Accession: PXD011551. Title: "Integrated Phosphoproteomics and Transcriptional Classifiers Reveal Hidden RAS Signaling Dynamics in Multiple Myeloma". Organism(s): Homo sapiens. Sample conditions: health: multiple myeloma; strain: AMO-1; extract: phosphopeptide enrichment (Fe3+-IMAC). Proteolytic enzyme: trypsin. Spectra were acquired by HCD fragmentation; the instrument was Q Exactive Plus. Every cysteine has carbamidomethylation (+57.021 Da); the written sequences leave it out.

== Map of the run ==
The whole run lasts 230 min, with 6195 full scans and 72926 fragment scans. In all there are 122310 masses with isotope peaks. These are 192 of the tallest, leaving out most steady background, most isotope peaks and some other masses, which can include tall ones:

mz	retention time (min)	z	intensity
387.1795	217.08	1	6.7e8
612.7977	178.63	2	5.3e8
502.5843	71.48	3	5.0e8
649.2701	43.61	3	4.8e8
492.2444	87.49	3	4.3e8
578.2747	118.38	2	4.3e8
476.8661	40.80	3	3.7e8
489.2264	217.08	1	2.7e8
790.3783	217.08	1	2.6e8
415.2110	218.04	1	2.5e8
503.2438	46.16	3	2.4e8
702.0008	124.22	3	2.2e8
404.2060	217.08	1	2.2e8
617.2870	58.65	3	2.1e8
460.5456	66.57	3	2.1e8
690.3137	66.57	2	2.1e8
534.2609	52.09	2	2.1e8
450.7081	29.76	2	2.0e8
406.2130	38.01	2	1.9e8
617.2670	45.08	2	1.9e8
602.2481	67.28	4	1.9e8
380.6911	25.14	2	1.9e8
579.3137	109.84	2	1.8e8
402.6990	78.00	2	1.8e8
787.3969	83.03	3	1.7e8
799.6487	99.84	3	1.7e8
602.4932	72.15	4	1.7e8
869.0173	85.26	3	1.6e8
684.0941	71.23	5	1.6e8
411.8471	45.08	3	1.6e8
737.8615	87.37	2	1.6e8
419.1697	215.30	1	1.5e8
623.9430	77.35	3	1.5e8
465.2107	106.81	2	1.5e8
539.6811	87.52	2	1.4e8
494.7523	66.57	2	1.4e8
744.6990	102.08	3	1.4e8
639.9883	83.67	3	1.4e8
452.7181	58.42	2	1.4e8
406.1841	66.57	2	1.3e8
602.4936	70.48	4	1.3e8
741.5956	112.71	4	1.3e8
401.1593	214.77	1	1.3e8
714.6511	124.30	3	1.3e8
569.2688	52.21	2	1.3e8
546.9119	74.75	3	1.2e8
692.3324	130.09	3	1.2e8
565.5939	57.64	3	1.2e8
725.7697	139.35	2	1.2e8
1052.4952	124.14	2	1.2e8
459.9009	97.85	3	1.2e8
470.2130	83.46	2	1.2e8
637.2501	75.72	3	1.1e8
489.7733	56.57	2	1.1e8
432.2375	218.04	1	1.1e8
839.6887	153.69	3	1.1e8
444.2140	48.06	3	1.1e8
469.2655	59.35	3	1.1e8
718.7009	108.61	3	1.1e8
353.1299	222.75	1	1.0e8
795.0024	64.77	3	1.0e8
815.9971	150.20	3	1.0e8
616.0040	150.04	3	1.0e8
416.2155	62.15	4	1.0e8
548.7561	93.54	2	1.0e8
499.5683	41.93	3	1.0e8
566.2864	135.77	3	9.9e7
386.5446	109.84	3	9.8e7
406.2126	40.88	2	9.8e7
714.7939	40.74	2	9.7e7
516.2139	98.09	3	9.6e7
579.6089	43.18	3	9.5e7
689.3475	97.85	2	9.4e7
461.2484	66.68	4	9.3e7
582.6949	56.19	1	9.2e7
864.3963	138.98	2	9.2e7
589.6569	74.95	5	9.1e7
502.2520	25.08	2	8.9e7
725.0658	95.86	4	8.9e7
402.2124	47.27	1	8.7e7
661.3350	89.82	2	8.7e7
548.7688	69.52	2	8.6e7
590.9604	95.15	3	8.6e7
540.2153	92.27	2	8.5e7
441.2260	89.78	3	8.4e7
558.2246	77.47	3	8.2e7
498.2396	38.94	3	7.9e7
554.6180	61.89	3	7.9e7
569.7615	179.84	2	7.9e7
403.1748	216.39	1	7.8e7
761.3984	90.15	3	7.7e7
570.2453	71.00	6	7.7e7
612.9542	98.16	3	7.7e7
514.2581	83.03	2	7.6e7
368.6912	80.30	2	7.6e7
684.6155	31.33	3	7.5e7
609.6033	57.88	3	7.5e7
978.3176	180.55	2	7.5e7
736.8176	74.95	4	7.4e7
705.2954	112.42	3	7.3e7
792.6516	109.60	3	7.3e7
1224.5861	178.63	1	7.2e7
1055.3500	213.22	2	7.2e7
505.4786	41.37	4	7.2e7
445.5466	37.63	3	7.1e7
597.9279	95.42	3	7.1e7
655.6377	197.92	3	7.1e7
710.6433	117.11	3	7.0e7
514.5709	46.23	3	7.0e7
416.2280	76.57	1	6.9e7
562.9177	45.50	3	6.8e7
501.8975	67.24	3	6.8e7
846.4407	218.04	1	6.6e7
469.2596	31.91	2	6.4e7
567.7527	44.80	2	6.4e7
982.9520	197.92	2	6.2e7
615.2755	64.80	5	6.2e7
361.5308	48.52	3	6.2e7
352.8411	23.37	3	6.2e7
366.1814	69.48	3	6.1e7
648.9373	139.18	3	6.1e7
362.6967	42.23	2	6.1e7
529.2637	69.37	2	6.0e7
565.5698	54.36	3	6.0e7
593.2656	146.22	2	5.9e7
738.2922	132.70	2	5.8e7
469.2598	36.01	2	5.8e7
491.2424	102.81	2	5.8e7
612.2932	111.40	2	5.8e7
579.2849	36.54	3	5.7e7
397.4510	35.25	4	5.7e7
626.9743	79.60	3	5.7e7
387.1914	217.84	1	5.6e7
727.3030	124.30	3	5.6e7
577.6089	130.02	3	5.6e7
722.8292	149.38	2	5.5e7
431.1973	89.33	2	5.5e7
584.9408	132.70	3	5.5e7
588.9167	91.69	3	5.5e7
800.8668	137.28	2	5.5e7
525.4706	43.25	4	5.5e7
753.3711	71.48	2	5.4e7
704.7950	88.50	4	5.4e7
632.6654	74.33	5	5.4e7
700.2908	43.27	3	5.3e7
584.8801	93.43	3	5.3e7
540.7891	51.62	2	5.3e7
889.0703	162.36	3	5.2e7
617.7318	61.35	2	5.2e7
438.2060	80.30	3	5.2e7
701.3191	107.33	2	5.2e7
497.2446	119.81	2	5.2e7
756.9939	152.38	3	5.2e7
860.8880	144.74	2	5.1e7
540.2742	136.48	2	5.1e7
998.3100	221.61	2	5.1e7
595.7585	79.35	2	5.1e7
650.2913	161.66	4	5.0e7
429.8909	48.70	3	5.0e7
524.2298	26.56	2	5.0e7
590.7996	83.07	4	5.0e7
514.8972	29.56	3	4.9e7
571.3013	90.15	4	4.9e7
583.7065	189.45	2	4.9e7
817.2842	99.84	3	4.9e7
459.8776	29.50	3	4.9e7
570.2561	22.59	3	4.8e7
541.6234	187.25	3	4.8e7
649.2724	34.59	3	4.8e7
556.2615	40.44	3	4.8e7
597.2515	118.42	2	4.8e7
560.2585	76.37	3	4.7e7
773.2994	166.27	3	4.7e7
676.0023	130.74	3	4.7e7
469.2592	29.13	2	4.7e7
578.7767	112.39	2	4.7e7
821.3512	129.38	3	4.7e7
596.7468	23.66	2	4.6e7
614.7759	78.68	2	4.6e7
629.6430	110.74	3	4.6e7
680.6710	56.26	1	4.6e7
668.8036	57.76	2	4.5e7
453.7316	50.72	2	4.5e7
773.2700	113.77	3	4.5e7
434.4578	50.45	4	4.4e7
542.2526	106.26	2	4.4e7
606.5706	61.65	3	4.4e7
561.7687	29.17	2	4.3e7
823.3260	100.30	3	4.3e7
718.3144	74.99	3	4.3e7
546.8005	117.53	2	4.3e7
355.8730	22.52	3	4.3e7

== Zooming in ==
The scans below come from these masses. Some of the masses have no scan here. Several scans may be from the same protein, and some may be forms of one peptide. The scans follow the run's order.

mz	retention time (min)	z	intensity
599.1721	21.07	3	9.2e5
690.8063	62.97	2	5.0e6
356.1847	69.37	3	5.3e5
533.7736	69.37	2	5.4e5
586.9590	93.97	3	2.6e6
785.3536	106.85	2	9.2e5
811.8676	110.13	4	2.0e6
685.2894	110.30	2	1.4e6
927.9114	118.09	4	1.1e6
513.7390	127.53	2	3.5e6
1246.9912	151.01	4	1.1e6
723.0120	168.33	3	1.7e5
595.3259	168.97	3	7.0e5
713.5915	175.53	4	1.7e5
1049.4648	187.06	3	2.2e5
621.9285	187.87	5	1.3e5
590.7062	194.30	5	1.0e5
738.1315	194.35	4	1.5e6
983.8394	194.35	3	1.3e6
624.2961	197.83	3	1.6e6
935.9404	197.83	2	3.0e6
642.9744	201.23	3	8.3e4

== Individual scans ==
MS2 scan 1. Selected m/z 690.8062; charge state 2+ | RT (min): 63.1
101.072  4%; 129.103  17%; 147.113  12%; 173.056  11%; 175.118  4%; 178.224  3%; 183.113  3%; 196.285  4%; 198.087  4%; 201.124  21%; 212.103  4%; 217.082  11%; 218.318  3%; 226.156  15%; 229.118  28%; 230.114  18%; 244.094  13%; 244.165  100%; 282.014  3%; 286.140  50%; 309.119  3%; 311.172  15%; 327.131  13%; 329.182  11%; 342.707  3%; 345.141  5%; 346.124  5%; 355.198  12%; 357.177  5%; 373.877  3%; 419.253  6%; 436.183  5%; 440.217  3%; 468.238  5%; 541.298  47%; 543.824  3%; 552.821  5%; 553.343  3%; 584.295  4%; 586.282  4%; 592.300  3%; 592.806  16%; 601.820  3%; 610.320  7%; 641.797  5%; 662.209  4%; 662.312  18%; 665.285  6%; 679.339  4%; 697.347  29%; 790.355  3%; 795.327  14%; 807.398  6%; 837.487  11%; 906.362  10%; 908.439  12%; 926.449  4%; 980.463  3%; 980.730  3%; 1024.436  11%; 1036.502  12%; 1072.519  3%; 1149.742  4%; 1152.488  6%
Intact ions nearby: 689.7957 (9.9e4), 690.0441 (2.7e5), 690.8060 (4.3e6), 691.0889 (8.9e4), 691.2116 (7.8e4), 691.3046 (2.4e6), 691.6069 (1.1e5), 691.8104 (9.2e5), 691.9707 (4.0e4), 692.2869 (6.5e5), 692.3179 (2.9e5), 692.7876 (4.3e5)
Peptide: IDGATQSS(ph)PAEPK
Confidence in the match: 95%
Source protein: Leucine-rich repeat flightless-interacting protein 1 (LRRFIP1, Q32MZ4)
Assignments: 101.072 -> immonium Q; 129.103 -> y(1)-H2O; 147.113 -> y(1); 173.056 -> internal-DG; 201.124 -> a(2); 212.103 -> internal-TQ-H2O; 226.156 -> y(2)-H2O; 229.118 -> b(2); 230.114 -> internal-TQ; 244.094 -> internal-DGA; 244.165 -> y(2); 286.140 -> b(3); 329.182 -> a(4); 345.141 -> internal-DGAT; 355.198 -> y(3)-H2O; 357.177 -> b(4); 440.217 -> b(5)-H2O; 541.298 -> y(5); 586.282 -> b(6); 610.320 -> y(6)-H3PO4; 697.347 -> y(7)-H3PO4; 795.327 -> y(7); 906.362 -> y(8)-NH3; 926.449 -> y(9)-H3PO4; 1024.436 -> y(9); 1152.488 -> y(11)

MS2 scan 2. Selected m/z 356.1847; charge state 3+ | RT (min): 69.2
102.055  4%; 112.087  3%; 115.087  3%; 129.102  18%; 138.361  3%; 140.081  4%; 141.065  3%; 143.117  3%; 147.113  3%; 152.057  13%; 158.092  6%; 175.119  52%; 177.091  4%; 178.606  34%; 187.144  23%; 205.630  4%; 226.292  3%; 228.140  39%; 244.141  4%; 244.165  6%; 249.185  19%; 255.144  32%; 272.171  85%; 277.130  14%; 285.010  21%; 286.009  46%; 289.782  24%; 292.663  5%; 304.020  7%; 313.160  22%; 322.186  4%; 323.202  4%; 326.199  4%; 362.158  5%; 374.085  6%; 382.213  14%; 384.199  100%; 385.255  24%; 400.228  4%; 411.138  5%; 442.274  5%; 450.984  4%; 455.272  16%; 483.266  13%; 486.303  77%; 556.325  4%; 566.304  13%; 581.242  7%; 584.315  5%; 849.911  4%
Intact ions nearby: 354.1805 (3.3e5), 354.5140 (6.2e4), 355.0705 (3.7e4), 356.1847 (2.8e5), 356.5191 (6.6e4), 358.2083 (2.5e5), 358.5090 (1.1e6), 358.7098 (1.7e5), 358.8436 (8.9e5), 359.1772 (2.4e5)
Peptide: SRS(ph)AVTLPR
Confidence in the match: 95%
Other possibilities: S(ph)RSAVTLPR (confidence 5%)
Source protein: MAP7 domain-containing protein 1 (MAP7D1, Q3KQU3)
Assignments (best match): 112.087 -> immonium R-NH3; 158.092 -> y(1)-NH3; 175.119 -> y(1); 244.141 -> b(2); 255.144 -> y(2)-NH3; 272.171 -> y(2); 292.663 -> b(6)-H3PO4++; 313.160 -> b(3)-H3PO4; 384.199 -> b(4)-H3PO4; 385.255 -> y(3); 411.138 -> b(3); 483.266 -> b(5)-H3PO4; 486.303 -> y(4); 581.242 -> b(5); 584.315 -> b(6)-H3PO4

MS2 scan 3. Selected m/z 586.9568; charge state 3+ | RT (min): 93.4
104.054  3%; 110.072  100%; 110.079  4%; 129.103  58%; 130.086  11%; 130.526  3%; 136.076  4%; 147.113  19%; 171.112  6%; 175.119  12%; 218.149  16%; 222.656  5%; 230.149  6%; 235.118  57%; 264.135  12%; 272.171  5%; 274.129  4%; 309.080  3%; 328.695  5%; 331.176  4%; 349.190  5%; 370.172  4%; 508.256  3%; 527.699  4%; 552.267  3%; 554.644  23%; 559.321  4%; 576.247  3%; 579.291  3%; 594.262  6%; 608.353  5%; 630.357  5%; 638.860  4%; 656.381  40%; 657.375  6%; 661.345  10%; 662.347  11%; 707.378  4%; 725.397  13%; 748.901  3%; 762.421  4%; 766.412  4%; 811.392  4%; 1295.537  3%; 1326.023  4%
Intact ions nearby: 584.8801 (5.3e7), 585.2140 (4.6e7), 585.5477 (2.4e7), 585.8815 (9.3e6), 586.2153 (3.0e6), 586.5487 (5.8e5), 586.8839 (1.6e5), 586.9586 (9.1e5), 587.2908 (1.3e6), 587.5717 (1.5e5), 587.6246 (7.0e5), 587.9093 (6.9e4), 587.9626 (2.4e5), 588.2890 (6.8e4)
Peptide: HPTGNSITKS(ph)PPLMAK
Confidence in the match: 90%
Other possibilities: HPTGNSIT(ph)KSPPLMAK (confidence 10%)
Source protein: DENN domain-containing protein 4C (DENND4C, Q5VZ89)
Assignments (best match): 104.054 -> immonium M; 110.072 -> immonium H; 129.103 -> y(1)-H2O; 130.086 -> y(1)-NH3; 147.113 -> y(1); 218.149 -> y(2); 230.149 -> internal-TK; 235.118 -> b(2); 328.695 -> y(6)++; 349.190 -> y(3); 370.172 -> internal-PTGN; 559.321 -> y(5); 576.247 -> b(6)-H2O; 594.262 -> b(6); 656.381 -> y(6); 725.397 -> y(7)-H3PO4; 762.421 -> y(15)-H3PO4++

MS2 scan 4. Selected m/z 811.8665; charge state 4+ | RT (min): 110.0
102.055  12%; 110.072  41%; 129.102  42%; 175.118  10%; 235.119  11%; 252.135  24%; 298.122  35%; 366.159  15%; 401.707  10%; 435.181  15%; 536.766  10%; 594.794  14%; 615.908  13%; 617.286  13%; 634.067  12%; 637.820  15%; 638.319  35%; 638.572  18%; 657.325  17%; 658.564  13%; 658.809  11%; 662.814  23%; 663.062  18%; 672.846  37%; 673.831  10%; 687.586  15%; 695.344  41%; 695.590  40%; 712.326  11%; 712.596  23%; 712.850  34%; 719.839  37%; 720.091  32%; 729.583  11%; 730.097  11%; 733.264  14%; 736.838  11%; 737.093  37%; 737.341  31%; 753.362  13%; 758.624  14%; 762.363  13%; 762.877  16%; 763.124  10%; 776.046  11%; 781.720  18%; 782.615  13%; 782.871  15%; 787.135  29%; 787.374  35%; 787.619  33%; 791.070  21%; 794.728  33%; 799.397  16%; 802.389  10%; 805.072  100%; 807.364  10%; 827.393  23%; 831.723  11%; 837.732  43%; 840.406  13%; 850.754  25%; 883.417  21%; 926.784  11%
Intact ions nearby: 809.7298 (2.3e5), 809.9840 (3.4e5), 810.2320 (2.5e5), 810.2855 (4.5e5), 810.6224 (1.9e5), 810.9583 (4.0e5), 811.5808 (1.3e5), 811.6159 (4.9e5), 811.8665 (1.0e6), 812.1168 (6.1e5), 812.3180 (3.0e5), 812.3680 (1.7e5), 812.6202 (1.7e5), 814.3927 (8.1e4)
Peptide: no peptide assigned

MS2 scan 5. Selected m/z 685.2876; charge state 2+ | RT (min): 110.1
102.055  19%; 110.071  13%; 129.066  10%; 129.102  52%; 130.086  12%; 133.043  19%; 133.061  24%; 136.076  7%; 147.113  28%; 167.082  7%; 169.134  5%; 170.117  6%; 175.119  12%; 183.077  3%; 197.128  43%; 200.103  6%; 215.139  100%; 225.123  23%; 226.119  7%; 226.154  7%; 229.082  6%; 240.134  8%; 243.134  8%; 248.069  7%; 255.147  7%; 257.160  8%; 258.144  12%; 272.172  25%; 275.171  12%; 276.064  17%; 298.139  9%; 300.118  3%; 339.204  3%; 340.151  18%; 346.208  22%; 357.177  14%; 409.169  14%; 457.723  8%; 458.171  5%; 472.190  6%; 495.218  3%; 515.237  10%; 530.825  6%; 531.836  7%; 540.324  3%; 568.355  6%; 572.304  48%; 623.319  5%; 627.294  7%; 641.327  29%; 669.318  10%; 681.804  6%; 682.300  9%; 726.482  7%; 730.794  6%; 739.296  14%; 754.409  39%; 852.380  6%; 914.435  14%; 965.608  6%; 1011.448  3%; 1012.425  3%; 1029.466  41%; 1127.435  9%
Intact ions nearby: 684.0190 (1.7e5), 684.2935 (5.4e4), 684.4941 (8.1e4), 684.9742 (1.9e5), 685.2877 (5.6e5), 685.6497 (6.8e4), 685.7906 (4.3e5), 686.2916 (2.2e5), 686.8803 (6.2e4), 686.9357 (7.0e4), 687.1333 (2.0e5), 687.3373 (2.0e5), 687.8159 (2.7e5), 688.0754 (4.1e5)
Peptide: EIDCLS(ph)PEAQK
Confidence in the match: 99%
Source protein: Leucine-rich repeat flightless-interacting protein 1 (LRRFIP1, Q32MZ4)
Assignments: 102.055 -> a(1); 129.102 -> y(1)-H2O; 130.086 -> y(1)-NH3; 133.043 -> immonium C(cam); 147.113 -> y(1); 200.103 -> internal-AQ; 215.139 -> a(2); 225.123 -> b(2)-H2O; 243.134 -> b(2); 248.069 -> internal-DC-CO; 257.160 -> y(2)-H2O; 258.144 -> y(2)-NH3; 275.171 -> y(2); 276.064 -> internal-DC; 298.139 -> internal-PEA; 340.151 -> b(3)-H2O; 346.208 -> y(3); 457.723 -> y(8)-H3PO4++; 515.237 -> y(9)-H3PO4++; 572.304 -> y(5); 641.327 -> y(6)-H3PO4; 739.296 -> y(6); 754.409 -> y(7)-H3PO4; 852.380 -> y(7); 914.435 -> y(8)-H3PO4; 1012.425 -> y(8); 1029.466 -> y(9)-H3PO4; 1127.435 -> y(9)

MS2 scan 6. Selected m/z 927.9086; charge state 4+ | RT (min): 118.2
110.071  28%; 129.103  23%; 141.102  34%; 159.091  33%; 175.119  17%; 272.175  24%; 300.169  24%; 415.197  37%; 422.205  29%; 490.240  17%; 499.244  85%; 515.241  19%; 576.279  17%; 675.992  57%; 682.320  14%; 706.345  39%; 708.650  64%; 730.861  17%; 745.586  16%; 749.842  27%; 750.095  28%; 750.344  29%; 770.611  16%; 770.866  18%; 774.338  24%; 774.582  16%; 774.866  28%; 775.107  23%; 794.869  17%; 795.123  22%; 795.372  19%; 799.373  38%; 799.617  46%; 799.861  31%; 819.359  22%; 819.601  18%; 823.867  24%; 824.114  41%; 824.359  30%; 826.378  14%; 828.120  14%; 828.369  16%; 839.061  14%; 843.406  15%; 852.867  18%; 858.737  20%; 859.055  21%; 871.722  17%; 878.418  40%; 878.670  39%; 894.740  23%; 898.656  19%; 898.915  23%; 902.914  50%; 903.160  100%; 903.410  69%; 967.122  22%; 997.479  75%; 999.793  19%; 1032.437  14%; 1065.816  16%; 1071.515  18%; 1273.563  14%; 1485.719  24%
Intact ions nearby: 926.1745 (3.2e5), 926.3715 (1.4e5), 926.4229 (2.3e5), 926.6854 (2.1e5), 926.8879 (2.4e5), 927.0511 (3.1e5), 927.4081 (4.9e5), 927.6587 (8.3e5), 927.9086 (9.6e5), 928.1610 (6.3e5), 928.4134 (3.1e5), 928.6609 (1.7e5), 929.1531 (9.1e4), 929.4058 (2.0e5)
Peptide: IWDPTPSHT(ph)PAGAATPGRGDT(ph)PGHATPGHGGATSSAR as its M+2 isotope
Confidence in the match: 15%
Other possibilities: IWDPTPSHT(ph)PAGAAT(ph)PGRGDTPGHATPGHGGATSSAR as its M+2 isotope (confidence 10%); IWDPT(ph)PSHTPAGAATPGRGDT(ph)PGHATPGHGGATSSAR as its M+2 isotope (confidence 10%); IWDPTPS(ph)HTPAGAATPGRGDT(ph)PGHATPGHGGATSSAR as its M+2 isotope (confidence 5%); another sequence or form (confidence 60%)
Source protein: Splicing factor 3B subunit 1 (SF3B1, O75533), if the peptide is right
Assignments (best match): 110.071 -> immonium H; 159.091 -> immonium W; 175.119 -> y(1); 272.175 -> a(2); 300.169 -> b(2); 415.197 -> b(3); 422.205 -> y(9)++; 490.240 -> y(11)-H2O++; 499.244 -> y(11)++; 576.279 -> y(13)-H2O++; 682.320 -> y(15)++; 706.345 -> y(8); 708.650 -> y(22)+++; 730.861 -> y(16)++; 823.867 -> y(34)++++; 824.114 -> y(34)++++ isotope; 824.359 -> y(34)++++ 2nd isotope; 826.378 -> y(9)-NH3; 843.406 -> y(9); 902.914 -> p-H3PO4++++; 903.160 -> p-H3PO4++++ isotope; 903.410 -> p-H3PO4++++ 2nd isotope; 997.479 -> y(11); 1485.719 -> b(15)-H3PO4

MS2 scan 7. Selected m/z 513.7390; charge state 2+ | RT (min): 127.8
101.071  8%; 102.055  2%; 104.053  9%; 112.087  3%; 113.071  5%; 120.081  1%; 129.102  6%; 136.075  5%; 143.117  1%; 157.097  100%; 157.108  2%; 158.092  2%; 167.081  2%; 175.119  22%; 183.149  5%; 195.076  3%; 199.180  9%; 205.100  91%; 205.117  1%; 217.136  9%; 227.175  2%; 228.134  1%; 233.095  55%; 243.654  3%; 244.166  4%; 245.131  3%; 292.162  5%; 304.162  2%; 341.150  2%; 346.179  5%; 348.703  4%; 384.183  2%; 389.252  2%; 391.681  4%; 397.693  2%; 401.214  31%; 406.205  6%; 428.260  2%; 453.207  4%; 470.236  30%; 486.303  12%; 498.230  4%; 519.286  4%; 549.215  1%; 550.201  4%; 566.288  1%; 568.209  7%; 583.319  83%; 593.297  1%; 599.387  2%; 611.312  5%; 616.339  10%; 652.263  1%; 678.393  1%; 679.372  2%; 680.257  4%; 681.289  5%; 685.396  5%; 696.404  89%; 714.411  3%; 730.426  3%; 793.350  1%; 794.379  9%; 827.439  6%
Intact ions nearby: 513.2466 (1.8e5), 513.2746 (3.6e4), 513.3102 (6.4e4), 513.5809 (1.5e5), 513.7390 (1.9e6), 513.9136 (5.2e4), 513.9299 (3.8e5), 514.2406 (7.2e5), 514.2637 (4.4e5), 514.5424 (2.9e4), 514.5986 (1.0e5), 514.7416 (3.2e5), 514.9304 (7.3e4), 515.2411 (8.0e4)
Peptide: TMIIS(ph)PER
Confidence in the match: 99%
Source protein: Splicing factor 3B subunit 1 (SF3B1, O75533)
Assignments: 102.055 -> immonium E; 104.053 -> immonium M; 112.087 -> immonium R-NH3; 157.108 -> y(1)-H2O; 158.092 -> y(1)-NH3; 175.119 -> y(1); 199.180 -> internal-II-CO; 205.100 -> a(2); 217.136 -> internal-MI-CO; 227.175 -> internal-II; 233.095 -> b(2); 245.131 -> internal-MI; 292.162 -> y(5)-H3PO4++; 304.162 -> y(2); 341.150 -> y(5)++; 346.179 -> b(3); 348.703 -> y(6)-H3PO4++; 384.183 -> y(3)-NH3; 397.693 -> y(6)++; 401.214 -> y(3); 470.236 -> y(4)-H3PO4; 550.201 -> y(4)-H2O; 568.209 -> y(4); 583.319 -> y(5)-H3PO4; 681.289 -> y(5); 696.404 -> y(6)-H3PO4; 794.379 -> y(6); 827.439 -> y(7)-H3PO4

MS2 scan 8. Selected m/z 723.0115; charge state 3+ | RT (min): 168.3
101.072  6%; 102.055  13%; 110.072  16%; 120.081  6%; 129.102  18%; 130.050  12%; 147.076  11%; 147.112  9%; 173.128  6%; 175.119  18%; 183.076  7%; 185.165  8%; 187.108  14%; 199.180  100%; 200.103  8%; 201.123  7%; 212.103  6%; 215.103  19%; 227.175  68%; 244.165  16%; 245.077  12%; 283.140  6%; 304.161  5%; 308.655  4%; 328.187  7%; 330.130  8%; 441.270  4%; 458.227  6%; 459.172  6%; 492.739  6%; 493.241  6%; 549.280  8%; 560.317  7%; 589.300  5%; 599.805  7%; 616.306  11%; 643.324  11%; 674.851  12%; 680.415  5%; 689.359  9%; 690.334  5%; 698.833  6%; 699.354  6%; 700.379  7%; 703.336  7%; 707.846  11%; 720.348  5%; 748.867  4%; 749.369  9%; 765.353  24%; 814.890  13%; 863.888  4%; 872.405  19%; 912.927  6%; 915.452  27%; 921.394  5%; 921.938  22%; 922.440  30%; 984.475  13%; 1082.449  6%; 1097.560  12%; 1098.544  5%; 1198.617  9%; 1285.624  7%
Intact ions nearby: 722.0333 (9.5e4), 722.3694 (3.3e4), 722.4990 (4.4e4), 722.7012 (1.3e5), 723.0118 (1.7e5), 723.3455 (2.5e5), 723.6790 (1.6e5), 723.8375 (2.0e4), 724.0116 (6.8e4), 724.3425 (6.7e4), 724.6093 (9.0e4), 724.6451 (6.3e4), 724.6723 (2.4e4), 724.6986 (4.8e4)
Peptide: LLVDVDESTLS(ph)PEEQKER
Confidence in the match: 99%
Source protein: Splicing factor 3B subunit 1 (SF3B1, O75533)
Assignments: 101.072 -> immonium Q; 102.055 -> immonium E; 175.119 -> y(1); 187.108 -> internal-VD-CO; 199.180 -> a(2); 215.103 -> internal-VD; 227.175 -> b(2); 245.077 -> internal-DE; 304.161 -> y(2); 328.187 -> internal-LVD; 330.130 -> internal-DVD; 441.270 -> b(4); 458.227 -> y(7)++; 459.172 -> internal-DVDE; 492.739 -> y(8)-H3PO4++; 493.241 -> y(8)-H3PO4++ isotope; 549.280 -> y(9)-H3PO4++; 560.317 -> y(4); 599.805 -> y(10)-H3PO4++; 643.324 -> y(11)-H3PO4++; 689.359 -> y(5); 707.846 -> y(12)-H3PO4++; 765.353 -> y(13)-H3PO4++; 814.890 -> y(14)-H3PO4++; 863.888 -> y(14)++; 872.405 -> y(15)-H3PO4++; 915.452 -> y(7); 921.394 -> y(15)++; 921.938 -> y(16)-H3PO4++; 922.440 -> y(16)-H3PO4++ isotope; 984.475 -> y(8)-H3PO4; 1082.449 -> y(8); 1097.560 -> y(9)-H3PO4; 1198.617 -> y(10)-H3PO4; 1285.624 -> y(11)-H3PO4

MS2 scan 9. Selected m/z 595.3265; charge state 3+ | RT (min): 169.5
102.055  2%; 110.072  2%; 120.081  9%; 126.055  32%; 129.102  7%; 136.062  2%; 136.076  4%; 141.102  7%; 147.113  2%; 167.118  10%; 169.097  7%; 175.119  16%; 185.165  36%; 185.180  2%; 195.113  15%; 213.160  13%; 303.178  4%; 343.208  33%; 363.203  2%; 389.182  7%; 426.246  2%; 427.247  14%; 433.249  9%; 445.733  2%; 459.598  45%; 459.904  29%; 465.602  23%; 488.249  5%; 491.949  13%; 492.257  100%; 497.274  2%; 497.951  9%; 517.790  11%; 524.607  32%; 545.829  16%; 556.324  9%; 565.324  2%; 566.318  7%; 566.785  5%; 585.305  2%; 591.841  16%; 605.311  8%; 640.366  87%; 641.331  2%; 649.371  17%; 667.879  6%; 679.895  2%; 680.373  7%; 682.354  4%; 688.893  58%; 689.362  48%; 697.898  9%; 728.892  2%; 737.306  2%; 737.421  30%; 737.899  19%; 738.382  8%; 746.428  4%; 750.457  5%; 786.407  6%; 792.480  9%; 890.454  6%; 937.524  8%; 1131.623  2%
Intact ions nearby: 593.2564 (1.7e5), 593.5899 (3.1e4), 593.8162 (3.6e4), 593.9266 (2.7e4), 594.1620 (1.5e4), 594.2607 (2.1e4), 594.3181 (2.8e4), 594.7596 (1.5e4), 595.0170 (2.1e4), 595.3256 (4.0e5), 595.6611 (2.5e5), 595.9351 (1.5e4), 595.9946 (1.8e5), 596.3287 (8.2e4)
Peptide: VLPPPAGYVPIRT(ph)PAR
Confidence in the match: 99%
Source protein: Splicing factor 3B subunit 1 (SF3B1, O75533)
Assignments: 136.076 -> immonium Y; 141.102 -> internal-PA-CO; 167.118 -> internal-PP-CO; 169.097 -> internal-PA; 175.119 -> y(1); 185.165 -> a(2); 195.113 -> internal-PP; 213.160 -> b(2); 343.208 -> y(3); 363.203 -> internal-PPPA; 389.182 -> internal-PAGY; 426.246 -> y(4)-H3PO4; 445.733 -> y(7)++; 488.249 -> internal-PAGYV; 492.257 -> y(13)+++; 524.607 -> y(14)+++; 556.324 -> y(10)-H3PO4++; 585.305 -> internal-PPAGYV; 591.841 -> y(11)-H3PO4++; 605.311 -> y(10)++; 640.366 -> y(12)-H3PO4++; 688.893 -> y(13)-H3PO4++; 689.362 -> y(12)++; 737.421 -> y(14)-H3PO4++; 786.407 -> y(14)++; 792.480 -> y(7)-H3PO4; 890.454 -> y(7)

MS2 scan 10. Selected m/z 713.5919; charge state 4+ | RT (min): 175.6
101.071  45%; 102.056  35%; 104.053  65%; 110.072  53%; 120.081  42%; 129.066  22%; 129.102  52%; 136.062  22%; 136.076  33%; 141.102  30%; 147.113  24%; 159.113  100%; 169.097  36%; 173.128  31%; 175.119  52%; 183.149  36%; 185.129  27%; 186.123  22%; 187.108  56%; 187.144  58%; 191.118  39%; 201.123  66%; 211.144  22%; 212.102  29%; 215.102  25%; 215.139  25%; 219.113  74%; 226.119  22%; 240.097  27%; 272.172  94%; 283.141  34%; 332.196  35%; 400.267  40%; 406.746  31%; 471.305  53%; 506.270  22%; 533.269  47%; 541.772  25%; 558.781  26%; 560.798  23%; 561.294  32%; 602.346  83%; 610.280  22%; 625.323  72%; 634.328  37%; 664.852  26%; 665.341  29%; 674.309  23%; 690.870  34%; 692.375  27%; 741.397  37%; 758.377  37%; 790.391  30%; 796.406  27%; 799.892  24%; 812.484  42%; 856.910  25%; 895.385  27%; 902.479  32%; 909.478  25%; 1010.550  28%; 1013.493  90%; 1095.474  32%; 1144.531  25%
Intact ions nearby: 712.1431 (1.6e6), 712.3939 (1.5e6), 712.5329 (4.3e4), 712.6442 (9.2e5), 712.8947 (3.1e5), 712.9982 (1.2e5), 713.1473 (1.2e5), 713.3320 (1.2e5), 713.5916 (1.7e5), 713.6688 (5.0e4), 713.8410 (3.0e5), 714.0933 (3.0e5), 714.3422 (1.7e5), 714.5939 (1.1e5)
Peptide: SVISHSVTSDMQTIEQES(ph)PIMAKPR
Confidence in the match: 99%
Source protein: ADP-ribosylation factor GTPase-activating protein 3 (ARFGAP3, Q9NP61)
Assignments: 101.071 -> immonium Q; 102.056 -> immonium E; 104.053 -> immonium M; 110.072 -> immonium H; 159.113 -> a(2); 169.097 -> b(2)-H2O; 173.128 -> internal-IS-CO; 175.119 -> y(1); 183.149 -> internal-PI-CO; 187.108 -> b(2); 187.144 -> internal-TI-CO; 201.123 -> internal-IS; 211.144 -> internal-PI; 215.139 -> internal-TI; 272.172 -> y(2); 400.267 -> y(3); 406.746 -> y(7)++; 471.305 -> y(4); 506.270 -> b(5)-H2O; 602.346 -> y(5); 610.280 -> y(10)-NH3++; 634.328 -> y(11)-H3PO4++; 674.309 -> y(11)-H2O++; 690.870 -> y(12)-H3PO4++; 692.375 -> b(7)-H2O; 741.397 -> y(13)-H3PO4++; 812.484 -> y(7); 1010.550 -> y(9)-H3PO4; 1013.493 -> b(10); 1144.531 -> b(11)

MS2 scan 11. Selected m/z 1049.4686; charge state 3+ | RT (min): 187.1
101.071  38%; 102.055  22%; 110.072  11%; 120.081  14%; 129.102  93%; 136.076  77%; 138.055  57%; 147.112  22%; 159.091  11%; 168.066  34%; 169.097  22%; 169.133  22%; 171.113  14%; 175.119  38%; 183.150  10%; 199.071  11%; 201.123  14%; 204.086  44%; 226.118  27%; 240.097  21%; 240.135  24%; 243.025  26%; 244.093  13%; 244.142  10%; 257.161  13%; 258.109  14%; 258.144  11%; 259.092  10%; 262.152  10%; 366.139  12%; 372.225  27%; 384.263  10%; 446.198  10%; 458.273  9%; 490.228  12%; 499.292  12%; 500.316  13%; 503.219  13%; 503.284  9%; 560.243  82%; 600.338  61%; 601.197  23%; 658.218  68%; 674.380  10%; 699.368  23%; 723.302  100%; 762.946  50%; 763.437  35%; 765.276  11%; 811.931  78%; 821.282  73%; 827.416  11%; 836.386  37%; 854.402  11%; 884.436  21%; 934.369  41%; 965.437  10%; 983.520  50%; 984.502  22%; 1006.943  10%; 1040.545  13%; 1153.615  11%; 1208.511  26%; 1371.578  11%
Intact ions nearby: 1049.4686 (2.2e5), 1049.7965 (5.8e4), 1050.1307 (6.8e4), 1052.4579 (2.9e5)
Peptide: KAALDEAQGVGLDSTGYYDQEIYGGS(ph)DSR as its M+1 isotope
Confidence in the match: 70%
Other possibilities: KAALDEAQGVGLDSTGYYDQEIYGGSDS(ph)R as its M+1 isotope (confidence 15%)
Source protein: Splicing factor 3B subunit 1 (SF3B1, O75533)
Assignments (best match): 101.071 -> immonium Q; 102.055 -> immonium E; 136.076 -> immonium Y; 171.113 -> internal-GL; 175.119 -> y(1); 240.097 -> internal-QE-H2O; 244.093 -> internal-DQ; 244.142 -> y(2)-H2O; 258.109 -> internal-QE; 262.152 -> y(2); 384.263 -> b(4); 446.198 -> y(4)-H3PO4; 499.292 -> b(5); 503.219 -> y(5)-H3PO4; 560.243 -> y(6)-H3PO4; 601.197 -> y(5); 658.218 -> y(6); 699.368 -> b(7); 723.302 -> y(7)-H3PO4; 821.282 -> y(7); 827.416 -> b(8); 836.386 -> y(8)-H3PO4; 884.436 -> b(9); 934.369 -> y(8); 965.437 -> y(9)-H3PO4; 983.520 -> b(10); 1040.545 -> b(11); 1153.615 -> b(12); 1208.511 -> y(11)-H3PO4; 1371.578 -> y(12)-H3PO4

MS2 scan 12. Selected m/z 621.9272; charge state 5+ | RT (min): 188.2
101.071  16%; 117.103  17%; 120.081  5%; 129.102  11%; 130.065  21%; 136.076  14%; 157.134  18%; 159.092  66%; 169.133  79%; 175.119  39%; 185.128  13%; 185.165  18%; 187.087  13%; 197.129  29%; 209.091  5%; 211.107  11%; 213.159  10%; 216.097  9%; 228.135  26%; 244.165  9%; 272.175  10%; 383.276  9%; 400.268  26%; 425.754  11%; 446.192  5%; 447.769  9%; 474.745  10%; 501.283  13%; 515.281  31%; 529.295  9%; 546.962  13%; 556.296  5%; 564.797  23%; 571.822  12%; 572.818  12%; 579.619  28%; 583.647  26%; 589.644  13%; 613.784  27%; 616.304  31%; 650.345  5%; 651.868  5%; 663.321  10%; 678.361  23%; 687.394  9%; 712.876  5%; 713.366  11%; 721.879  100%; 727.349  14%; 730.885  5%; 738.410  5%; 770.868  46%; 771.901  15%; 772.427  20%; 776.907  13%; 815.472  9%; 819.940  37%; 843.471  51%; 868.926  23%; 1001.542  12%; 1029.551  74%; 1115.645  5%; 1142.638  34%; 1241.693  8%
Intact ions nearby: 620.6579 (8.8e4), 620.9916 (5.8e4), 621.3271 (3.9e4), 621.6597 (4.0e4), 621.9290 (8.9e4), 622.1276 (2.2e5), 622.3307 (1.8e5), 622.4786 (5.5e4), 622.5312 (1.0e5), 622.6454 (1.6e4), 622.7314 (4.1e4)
Peptide: LIRPEYAWIVQPVSGAVYDRPGAS(ph)PKR
Confidence in the match: 99%
Source protein: Nuclear pore complex protein Nup160 (NUP160, Q12769)
Assignments: 101.071 -> immonium Q; 136.076 -> immonium Y; 159.092 -> immonium W; 169.133 -> internal-PV-CO; 175.119 -> y(1); 185.165 -> internal-IV-CO; 197.129 -> internal-PV; 213.159 -> internal-IV; 216.097 -> internal-SGA; 228.135 -> internal-VQ; 383.276 -> b(3); 400.268 -> y(3); 425.754 -> y(8)-H3PO4++; 474.745 -> y(8)++; 515.281 -> b(8)++; 564.797 -> y(10)-H3PO4++; 571.822 -> b(9)++; 579.619 -> y(16)+++; 613.784 -> y(10)++; 663.321 -> y(11)++; 678.361 -> y(13)-H3PO4++; 721.879 -> y(14)-H3PO4++; 727.349 -> y(13)++; 770.868 -> y(14)++; 772.427 -> b(6); 815.472 -> a(7); 819.940 -> y(16)-H3PO4++; 843.471 -> b(7); 868.926 -> y(16)++; 1029.551 -> b(8); 1142.638 -> b(9); 1241.693 -> b(10)

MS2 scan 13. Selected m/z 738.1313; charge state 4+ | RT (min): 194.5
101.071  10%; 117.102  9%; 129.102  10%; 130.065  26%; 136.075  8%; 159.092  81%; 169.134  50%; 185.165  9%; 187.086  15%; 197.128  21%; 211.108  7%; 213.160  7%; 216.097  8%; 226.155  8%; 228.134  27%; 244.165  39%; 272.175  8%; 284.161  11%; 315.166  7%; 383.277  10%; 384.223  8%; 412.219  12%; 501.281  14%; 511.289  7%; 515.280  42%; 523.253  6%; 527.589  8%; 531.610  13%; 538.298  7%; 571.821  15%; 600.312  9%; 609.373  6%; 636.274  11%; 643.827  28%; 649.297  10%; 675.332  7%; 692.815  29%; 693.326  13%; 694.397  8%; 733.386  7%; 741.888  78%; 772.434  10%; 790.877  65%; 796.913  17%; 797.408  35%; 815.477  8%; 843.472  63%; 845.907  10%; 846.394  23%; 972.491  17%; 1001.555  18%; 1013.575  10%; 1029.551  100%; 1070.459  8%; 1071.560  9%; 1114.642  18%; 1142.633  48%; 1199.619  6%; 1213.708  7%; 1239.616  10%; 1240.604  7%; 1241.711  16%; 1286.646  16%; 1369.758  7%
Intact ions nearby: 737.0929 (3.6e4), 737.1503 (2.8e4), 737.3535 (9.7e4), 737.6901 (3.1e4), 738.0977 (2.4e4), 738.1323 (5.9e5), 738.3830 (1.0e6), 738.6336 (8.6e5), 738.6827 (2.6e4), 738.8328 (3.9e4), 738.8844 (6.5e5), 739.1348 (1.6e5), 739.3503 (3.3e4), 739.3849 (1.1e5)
Relative to scan 12, the neutral mass is about 156.10 Da lighter. Recurring here: that scan's b(3), b(6), b(7), b(8), b(8)++, b(9), b(9)++ and b(10). Shifted by that mass, divided by the ion's charge: that scan's y(3) to 244.165 (y(2) here), y(13)++ to 649.297 (y(12)++ here), y(14)++ to 692.815 (y(13)++ here), y(16)++ to 790.877 (y(15)++ here), y(16)+++ to 527.589 (y(15)+++ here).
Peptide: LIRPEYAWIVQPVSGAVYDRPGAS(ph)PK
Confidence in the match: 99%
Source protein: Nuclear pore complex protein Nup160 (NUP160, Q12769)
Assignments: 101.071 -> immonium Q; 129.102 -> y(1)-H2O; 136.075 -> immonium Y; 159.092 -> immonium W; 169.134 -> internal-PV-CO; 185.165 -> internal-IV-CO; 197.128 -> internal-PV; 213.160 -> internal-IV; 216.097 -> internal-SGA; 226.155 -> y(2)-H2O; 228.134 -> internal-VQ; 244.165 -> y(2); 284.161 -> internal-PVS; 315.166 -> internal-VSGA; 383.277 -> b(3); 384.223 -> y(4)-H3PO4; 412.219 -> internal-QPVS; 511.289 -> internal-PVSGAV; 515.280 -> b(8)++; 527.589 -> y(15)+++; 538.298 -> y(6)-H3PO4; 571.821 -> b(9)++; 600.312 -> y(12)-H3PO4++; 609.373 -> b(5); 636.274 -> y(6); 643.827 -> y(13)-H3PO4++; 649.297 -> y(12)++; 692.815 -> y(13)++; 694.397 -> y(7)-H3PO4; 741.888 -> y(15)-H3PO4++; 772.434 -> b(6); 790.877 -> y(15)++; 815.477 -> a(7); 843.472 -> b(7); 845.907 -> y(16)-H2O++; 846.394 -> y(16)-NH3++; 972.491 -> y(9)-H3PO4; 1001.555 -> a(8); 1029.551 -> b(8); 1070.459 -> y(9); 1071.560 -> y(10)-H3PO4; 1114.642 -> a(9); 1142.633 -> b(9); 1199.619 -> y(12)-H3PO4; 1213.708 -> a(10); 1241.711 -> b(10); 1286.646 -> y(13)-H3PO4; 1369.758 -> b(11)

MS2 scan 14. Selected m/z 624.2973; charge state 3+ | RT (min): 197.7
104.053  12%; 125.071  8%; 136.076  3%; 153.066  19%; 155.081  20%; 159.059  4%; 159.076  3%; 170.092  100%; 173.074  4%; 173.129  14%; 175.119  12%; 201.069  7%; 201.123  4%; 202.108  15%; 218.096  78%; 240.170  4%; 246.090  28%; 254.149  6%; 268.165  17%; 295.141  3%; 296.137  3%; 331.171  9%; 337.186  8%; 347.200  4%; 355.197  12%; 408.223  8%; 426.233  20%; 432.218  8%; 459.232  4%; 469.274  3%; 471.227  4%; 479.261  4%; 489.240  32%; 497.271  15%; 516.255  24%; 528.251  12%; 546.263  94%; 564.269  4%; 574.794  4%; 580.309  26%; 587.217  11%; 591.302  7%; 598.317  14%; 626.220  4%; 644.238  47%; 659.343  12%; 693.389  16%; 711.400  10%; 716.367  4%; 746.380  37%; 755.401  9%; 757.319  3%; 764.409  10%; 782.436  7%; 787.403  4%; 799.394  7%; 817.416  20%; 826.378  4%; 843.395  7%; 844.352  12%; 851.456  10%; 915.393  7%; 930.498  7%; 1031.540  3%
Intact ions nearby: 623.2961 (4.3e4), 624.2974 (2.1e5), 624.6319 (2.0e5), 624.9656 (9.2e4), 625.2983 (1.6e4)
Peptide: NMPGLSAATLASLGGTSS(ph)R
Confidence in the match: 55%
Other possibilities: NMPGLSAATLASLGGTS(ph)SR (confidence 40%)
Source protein: Leucine-rich repeat flightless-interacting protein 1 (LRRFIP1, Q32MZ4)
Assignments (best match): 104.053 -> immonium M; 155.081 -> internal-PG; 159.076 -> internal-SA; 173.129 -> internal-LS-CO; 175.119 -> y(1); 201.123 -> internal-LS; 218.096 -> a(2); 246.090 -> b(2); 268.165 -> internal-PGL; 331.171 -> y(3)-H3PO4; 355.197 -> internal-PGLS; 426.233 -> internal-PGLSA; 432.218 -> y(4)-H3PO4; 489.240 -> y(5)-H3PO4; 497.271 -> internal-PGLSAA; 546.263 -> y(6)-H3PO4; 587.217 -> y(5); 626.220 -> y(6)-H2O; 644.238 -> y(6); 659.343 -> y(7)-H3PO4; 746.380 -> y(8)-H3PO4; 757.319 -> y(7); 764.409 -> y(17)-H3PO4++; 817.416 -> y(9)-H3PO4; 826.378 -> b(9)-NH3; 843.395 -> b(9); 844.352 -> y(8); 915.393 -> y(9); 930.498 -> y(10)-H3PO4; 1031.540 -> y(11)-H3PO4

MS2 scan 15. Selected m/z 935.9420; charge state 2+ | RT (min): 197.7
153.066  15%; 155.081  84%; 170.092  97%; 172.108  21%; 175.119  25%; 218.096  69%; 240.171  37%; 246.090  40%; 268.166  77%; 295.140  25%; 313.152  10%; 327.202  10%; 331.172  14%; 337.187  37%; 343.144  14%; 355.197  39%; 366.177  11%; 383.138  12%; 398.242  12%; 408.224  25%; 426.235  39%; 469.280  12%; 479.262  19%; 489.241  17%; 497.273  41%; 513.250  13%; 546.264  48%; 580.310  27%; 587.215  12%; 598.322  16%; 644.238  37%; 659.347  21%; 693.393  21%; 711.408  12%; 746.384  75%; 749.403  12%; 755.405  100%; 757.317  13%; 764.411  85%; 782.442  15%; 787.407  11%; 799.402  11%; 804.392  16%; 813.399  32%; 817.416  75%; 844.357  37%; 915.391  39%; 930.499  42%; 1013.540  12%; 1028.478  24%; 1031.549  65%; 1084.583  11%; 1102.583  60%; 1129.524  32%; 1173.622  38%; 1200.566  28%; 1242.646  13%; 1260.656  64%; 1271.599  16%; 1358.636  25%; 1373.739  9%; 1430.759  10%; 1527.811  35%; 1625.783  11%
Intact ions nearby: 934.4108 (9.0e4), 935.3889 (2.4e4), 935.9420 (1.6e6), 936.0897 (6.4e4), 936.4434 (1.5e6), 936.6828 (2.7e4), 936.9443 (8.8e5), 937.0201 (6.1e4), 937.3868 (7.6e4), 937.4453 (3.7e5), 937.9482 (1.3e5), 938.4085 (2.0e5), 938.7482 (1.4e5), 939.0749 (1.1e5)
Peptide: NMPGLSAATLASLGGTSS(ph)R
Confidence in the match: 55%
Other possibilities: NMPGLSAATLASLGGTS(ph)SR (confidence 40%)
Source protein: Leucine-rich repeat flightless-interacting protein 1 (LRRFIP1, Q32MZ4)
Assignments (best match): 155.081 -> internal-PG; 175.119 -> y(1); 218.096 -> a(2); 246.090 -> b(2); 268.166 -> internal-PGL; 331.172 -> y(3)-H3PO4; 343.144 -> b(3); 355.197 -> internal-PGLS; 383.138 -> b(4)-NH3; 426.235 -> internal-PGLSA; 489.241 -> y(5)-H3PO4; 497.273 -> internal-PGLSAA; 513.250 -> b(5); 546.264 -> y(6)-H3PO4; 587.215 -> y(5); 644.238 -> y(6); 659.347 -> y(7)-H3PO4; 746.384 -> y(8)-H3PO4; 757.317 -> y(7); 764.411 -> y(17)-H3PO4++; 804.392 -> y(17)-H2O++; 813.399 -> y(17)++; 817.416 -> y(9)-H3PO4; 844.357 -> y(8); 915.391 -> y(9); 930.499 -> y(10)-H3PO4; 1028.478 -> y(10); 1031.549 -> y(11)-H3PO4; 1102.583 -> y(12)-H3PO4; 1129.524 -> y(11); 1173.622 -> y(13)-H3PO4; 1200.566 -> y(12); 1260.656 -> y(14)-H3PO4; 1271.599 -> y(13); 1358.636 -> y(14); 1373.739 -> y(15)-H3PO4; 1430.759 -> y(16)-H3PO4; 1527.811 -> y(17)-H3PO4; 1625.783 -> y(17)

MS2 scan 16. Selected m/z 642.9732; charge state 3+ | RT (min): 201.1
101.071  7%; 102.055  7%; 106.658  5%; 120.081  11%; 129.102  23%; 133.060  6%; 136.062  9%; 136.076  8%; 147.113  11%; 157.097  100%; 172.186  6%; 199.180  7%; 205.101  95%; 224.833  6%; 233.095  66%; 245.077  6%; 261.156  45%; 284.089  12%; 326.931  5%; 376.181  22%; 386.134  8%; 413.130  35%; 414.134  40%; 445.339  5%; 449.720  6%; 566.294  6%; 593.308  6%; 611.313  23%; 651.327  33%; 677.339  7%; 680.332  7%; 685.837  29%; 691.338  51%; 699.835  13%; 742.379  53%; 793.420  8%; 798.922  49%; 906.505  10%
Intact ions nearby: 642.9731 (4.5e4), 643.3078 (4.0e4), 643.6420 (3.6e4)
Peptide: TMIIS(ph)PERLDPFADGGK
Confidence in the match: 99%
Source protein: Splicing factor 3B subunit 1 (SF3B1, O75533)
Assignments: 102.055 -> immonium E; 120.081 -> immonium F; 129.102 -> y(1)-H2O; 147.113 -> y(1); 205.101 -> a(2); 233.095 -> b(2); 261.156 -> y(3); 376.181 -> y(4); 611.313 -> internal-PERLD; 651.327 -> y(12)++; 685.837 -> y(13)-H3PO4++; 691.338 -> y(7); 742.379 -> y(14)-H3PO4++; 798.922 -> y(15)-H3PO4++

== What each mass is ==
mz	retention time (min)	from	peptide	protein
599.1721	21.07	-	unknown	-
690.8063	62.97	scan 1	IDGATQSS(ph)PAEPK	LRRFIP1
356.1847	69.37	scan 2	SRS(ph)AVTLPR (site uncertain)	MAP7D1
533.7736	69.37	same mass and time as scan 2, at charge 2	SRS(ph)AVTLPR (site uncertain)	MAP7D1
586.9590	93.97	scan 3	HPTGNSITKS(ph)PPLMAK (site uncertain)	DENND4C
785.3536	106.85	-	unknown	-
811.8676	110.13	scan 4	unknown	-
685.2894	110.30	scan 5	EIDCLS(ph)PEAQK	LRRFIP1
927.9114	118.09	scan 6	IWDPTPSHT(ph)PAGAATPGRGDT(ph)PGHATPGHGGATSSAR as its M+2 isotope (only a guess)	SF3B1, if the peptide is right
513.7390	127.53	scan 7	TMIIS(ph)PER	SF3B1
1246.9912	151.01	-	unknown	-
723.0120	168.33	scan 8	LLVDVDESTLS(ph)PEEQKER	SF3B1
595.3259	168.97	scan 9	VLPPPAGYVPIRT(ph)PAR	SF3B1
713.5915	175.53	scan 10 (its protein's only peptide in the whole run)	SVISHSVTSDMQTIEQES(ph)PIMAKPR	ARFGAP3 (rests on one peptide)
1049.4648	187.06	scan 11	KAALDEAQGVGLDSTGYYDQEIYGGS(ph)DSR as its M+1 isotope (site uncertain)	SF3B1
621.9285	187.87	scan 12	LIRPEYAWIVQPVSGAVYDRPGAS(ph)PKR	NUP160
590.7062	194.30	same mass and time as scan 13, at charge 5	LIRPEYAWIVQPVSGAVYDRPGAS(ph)PK	NUP160
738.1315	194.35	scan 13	LIRPEYAWIVQPVSGAVYDRPGAS(ph)PK	NUP160
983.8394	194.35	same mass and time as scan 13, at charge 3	LIRPEYAWIVQPVSGAVYDRPGAS(ph)PK	NUP160
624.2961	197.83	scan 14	NMPGLSAATLASLGGTSS(ph)R (site uncertain)	LRRFIP1
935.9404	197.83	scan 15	NMPGLSAATLASLGGTSS(ph)R (site uncertain)	LRRFIP1
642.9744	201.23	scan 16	TMIIS(ph)PERLDPFADGGK	SF3B1

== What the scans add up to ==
- Scans 1, 5, 14 and 15: 3 peptides of Leucine-rich repeat flightless-interacting protein 1 (LRRFIP1, Q32MZ4). These scans cover residues 11-21, 99-117 and 707-719 of its 808 residues.
- Scans 7, 8, 9, 11 and 16: 5 peptides of Splicing factor 3B subunit 1 (SF3B1, O75533). These scans cover residues 22-50, 125-141, 414-429 and 478-495 of its 1304 residues. Scan 6 may belong here too.
- Scans 12 and 13: 2 peptides of Nuclear pore complex protein Nup160 (NUP160, Q12769). These scans cover residues 1134-1160 of its 1436 residues.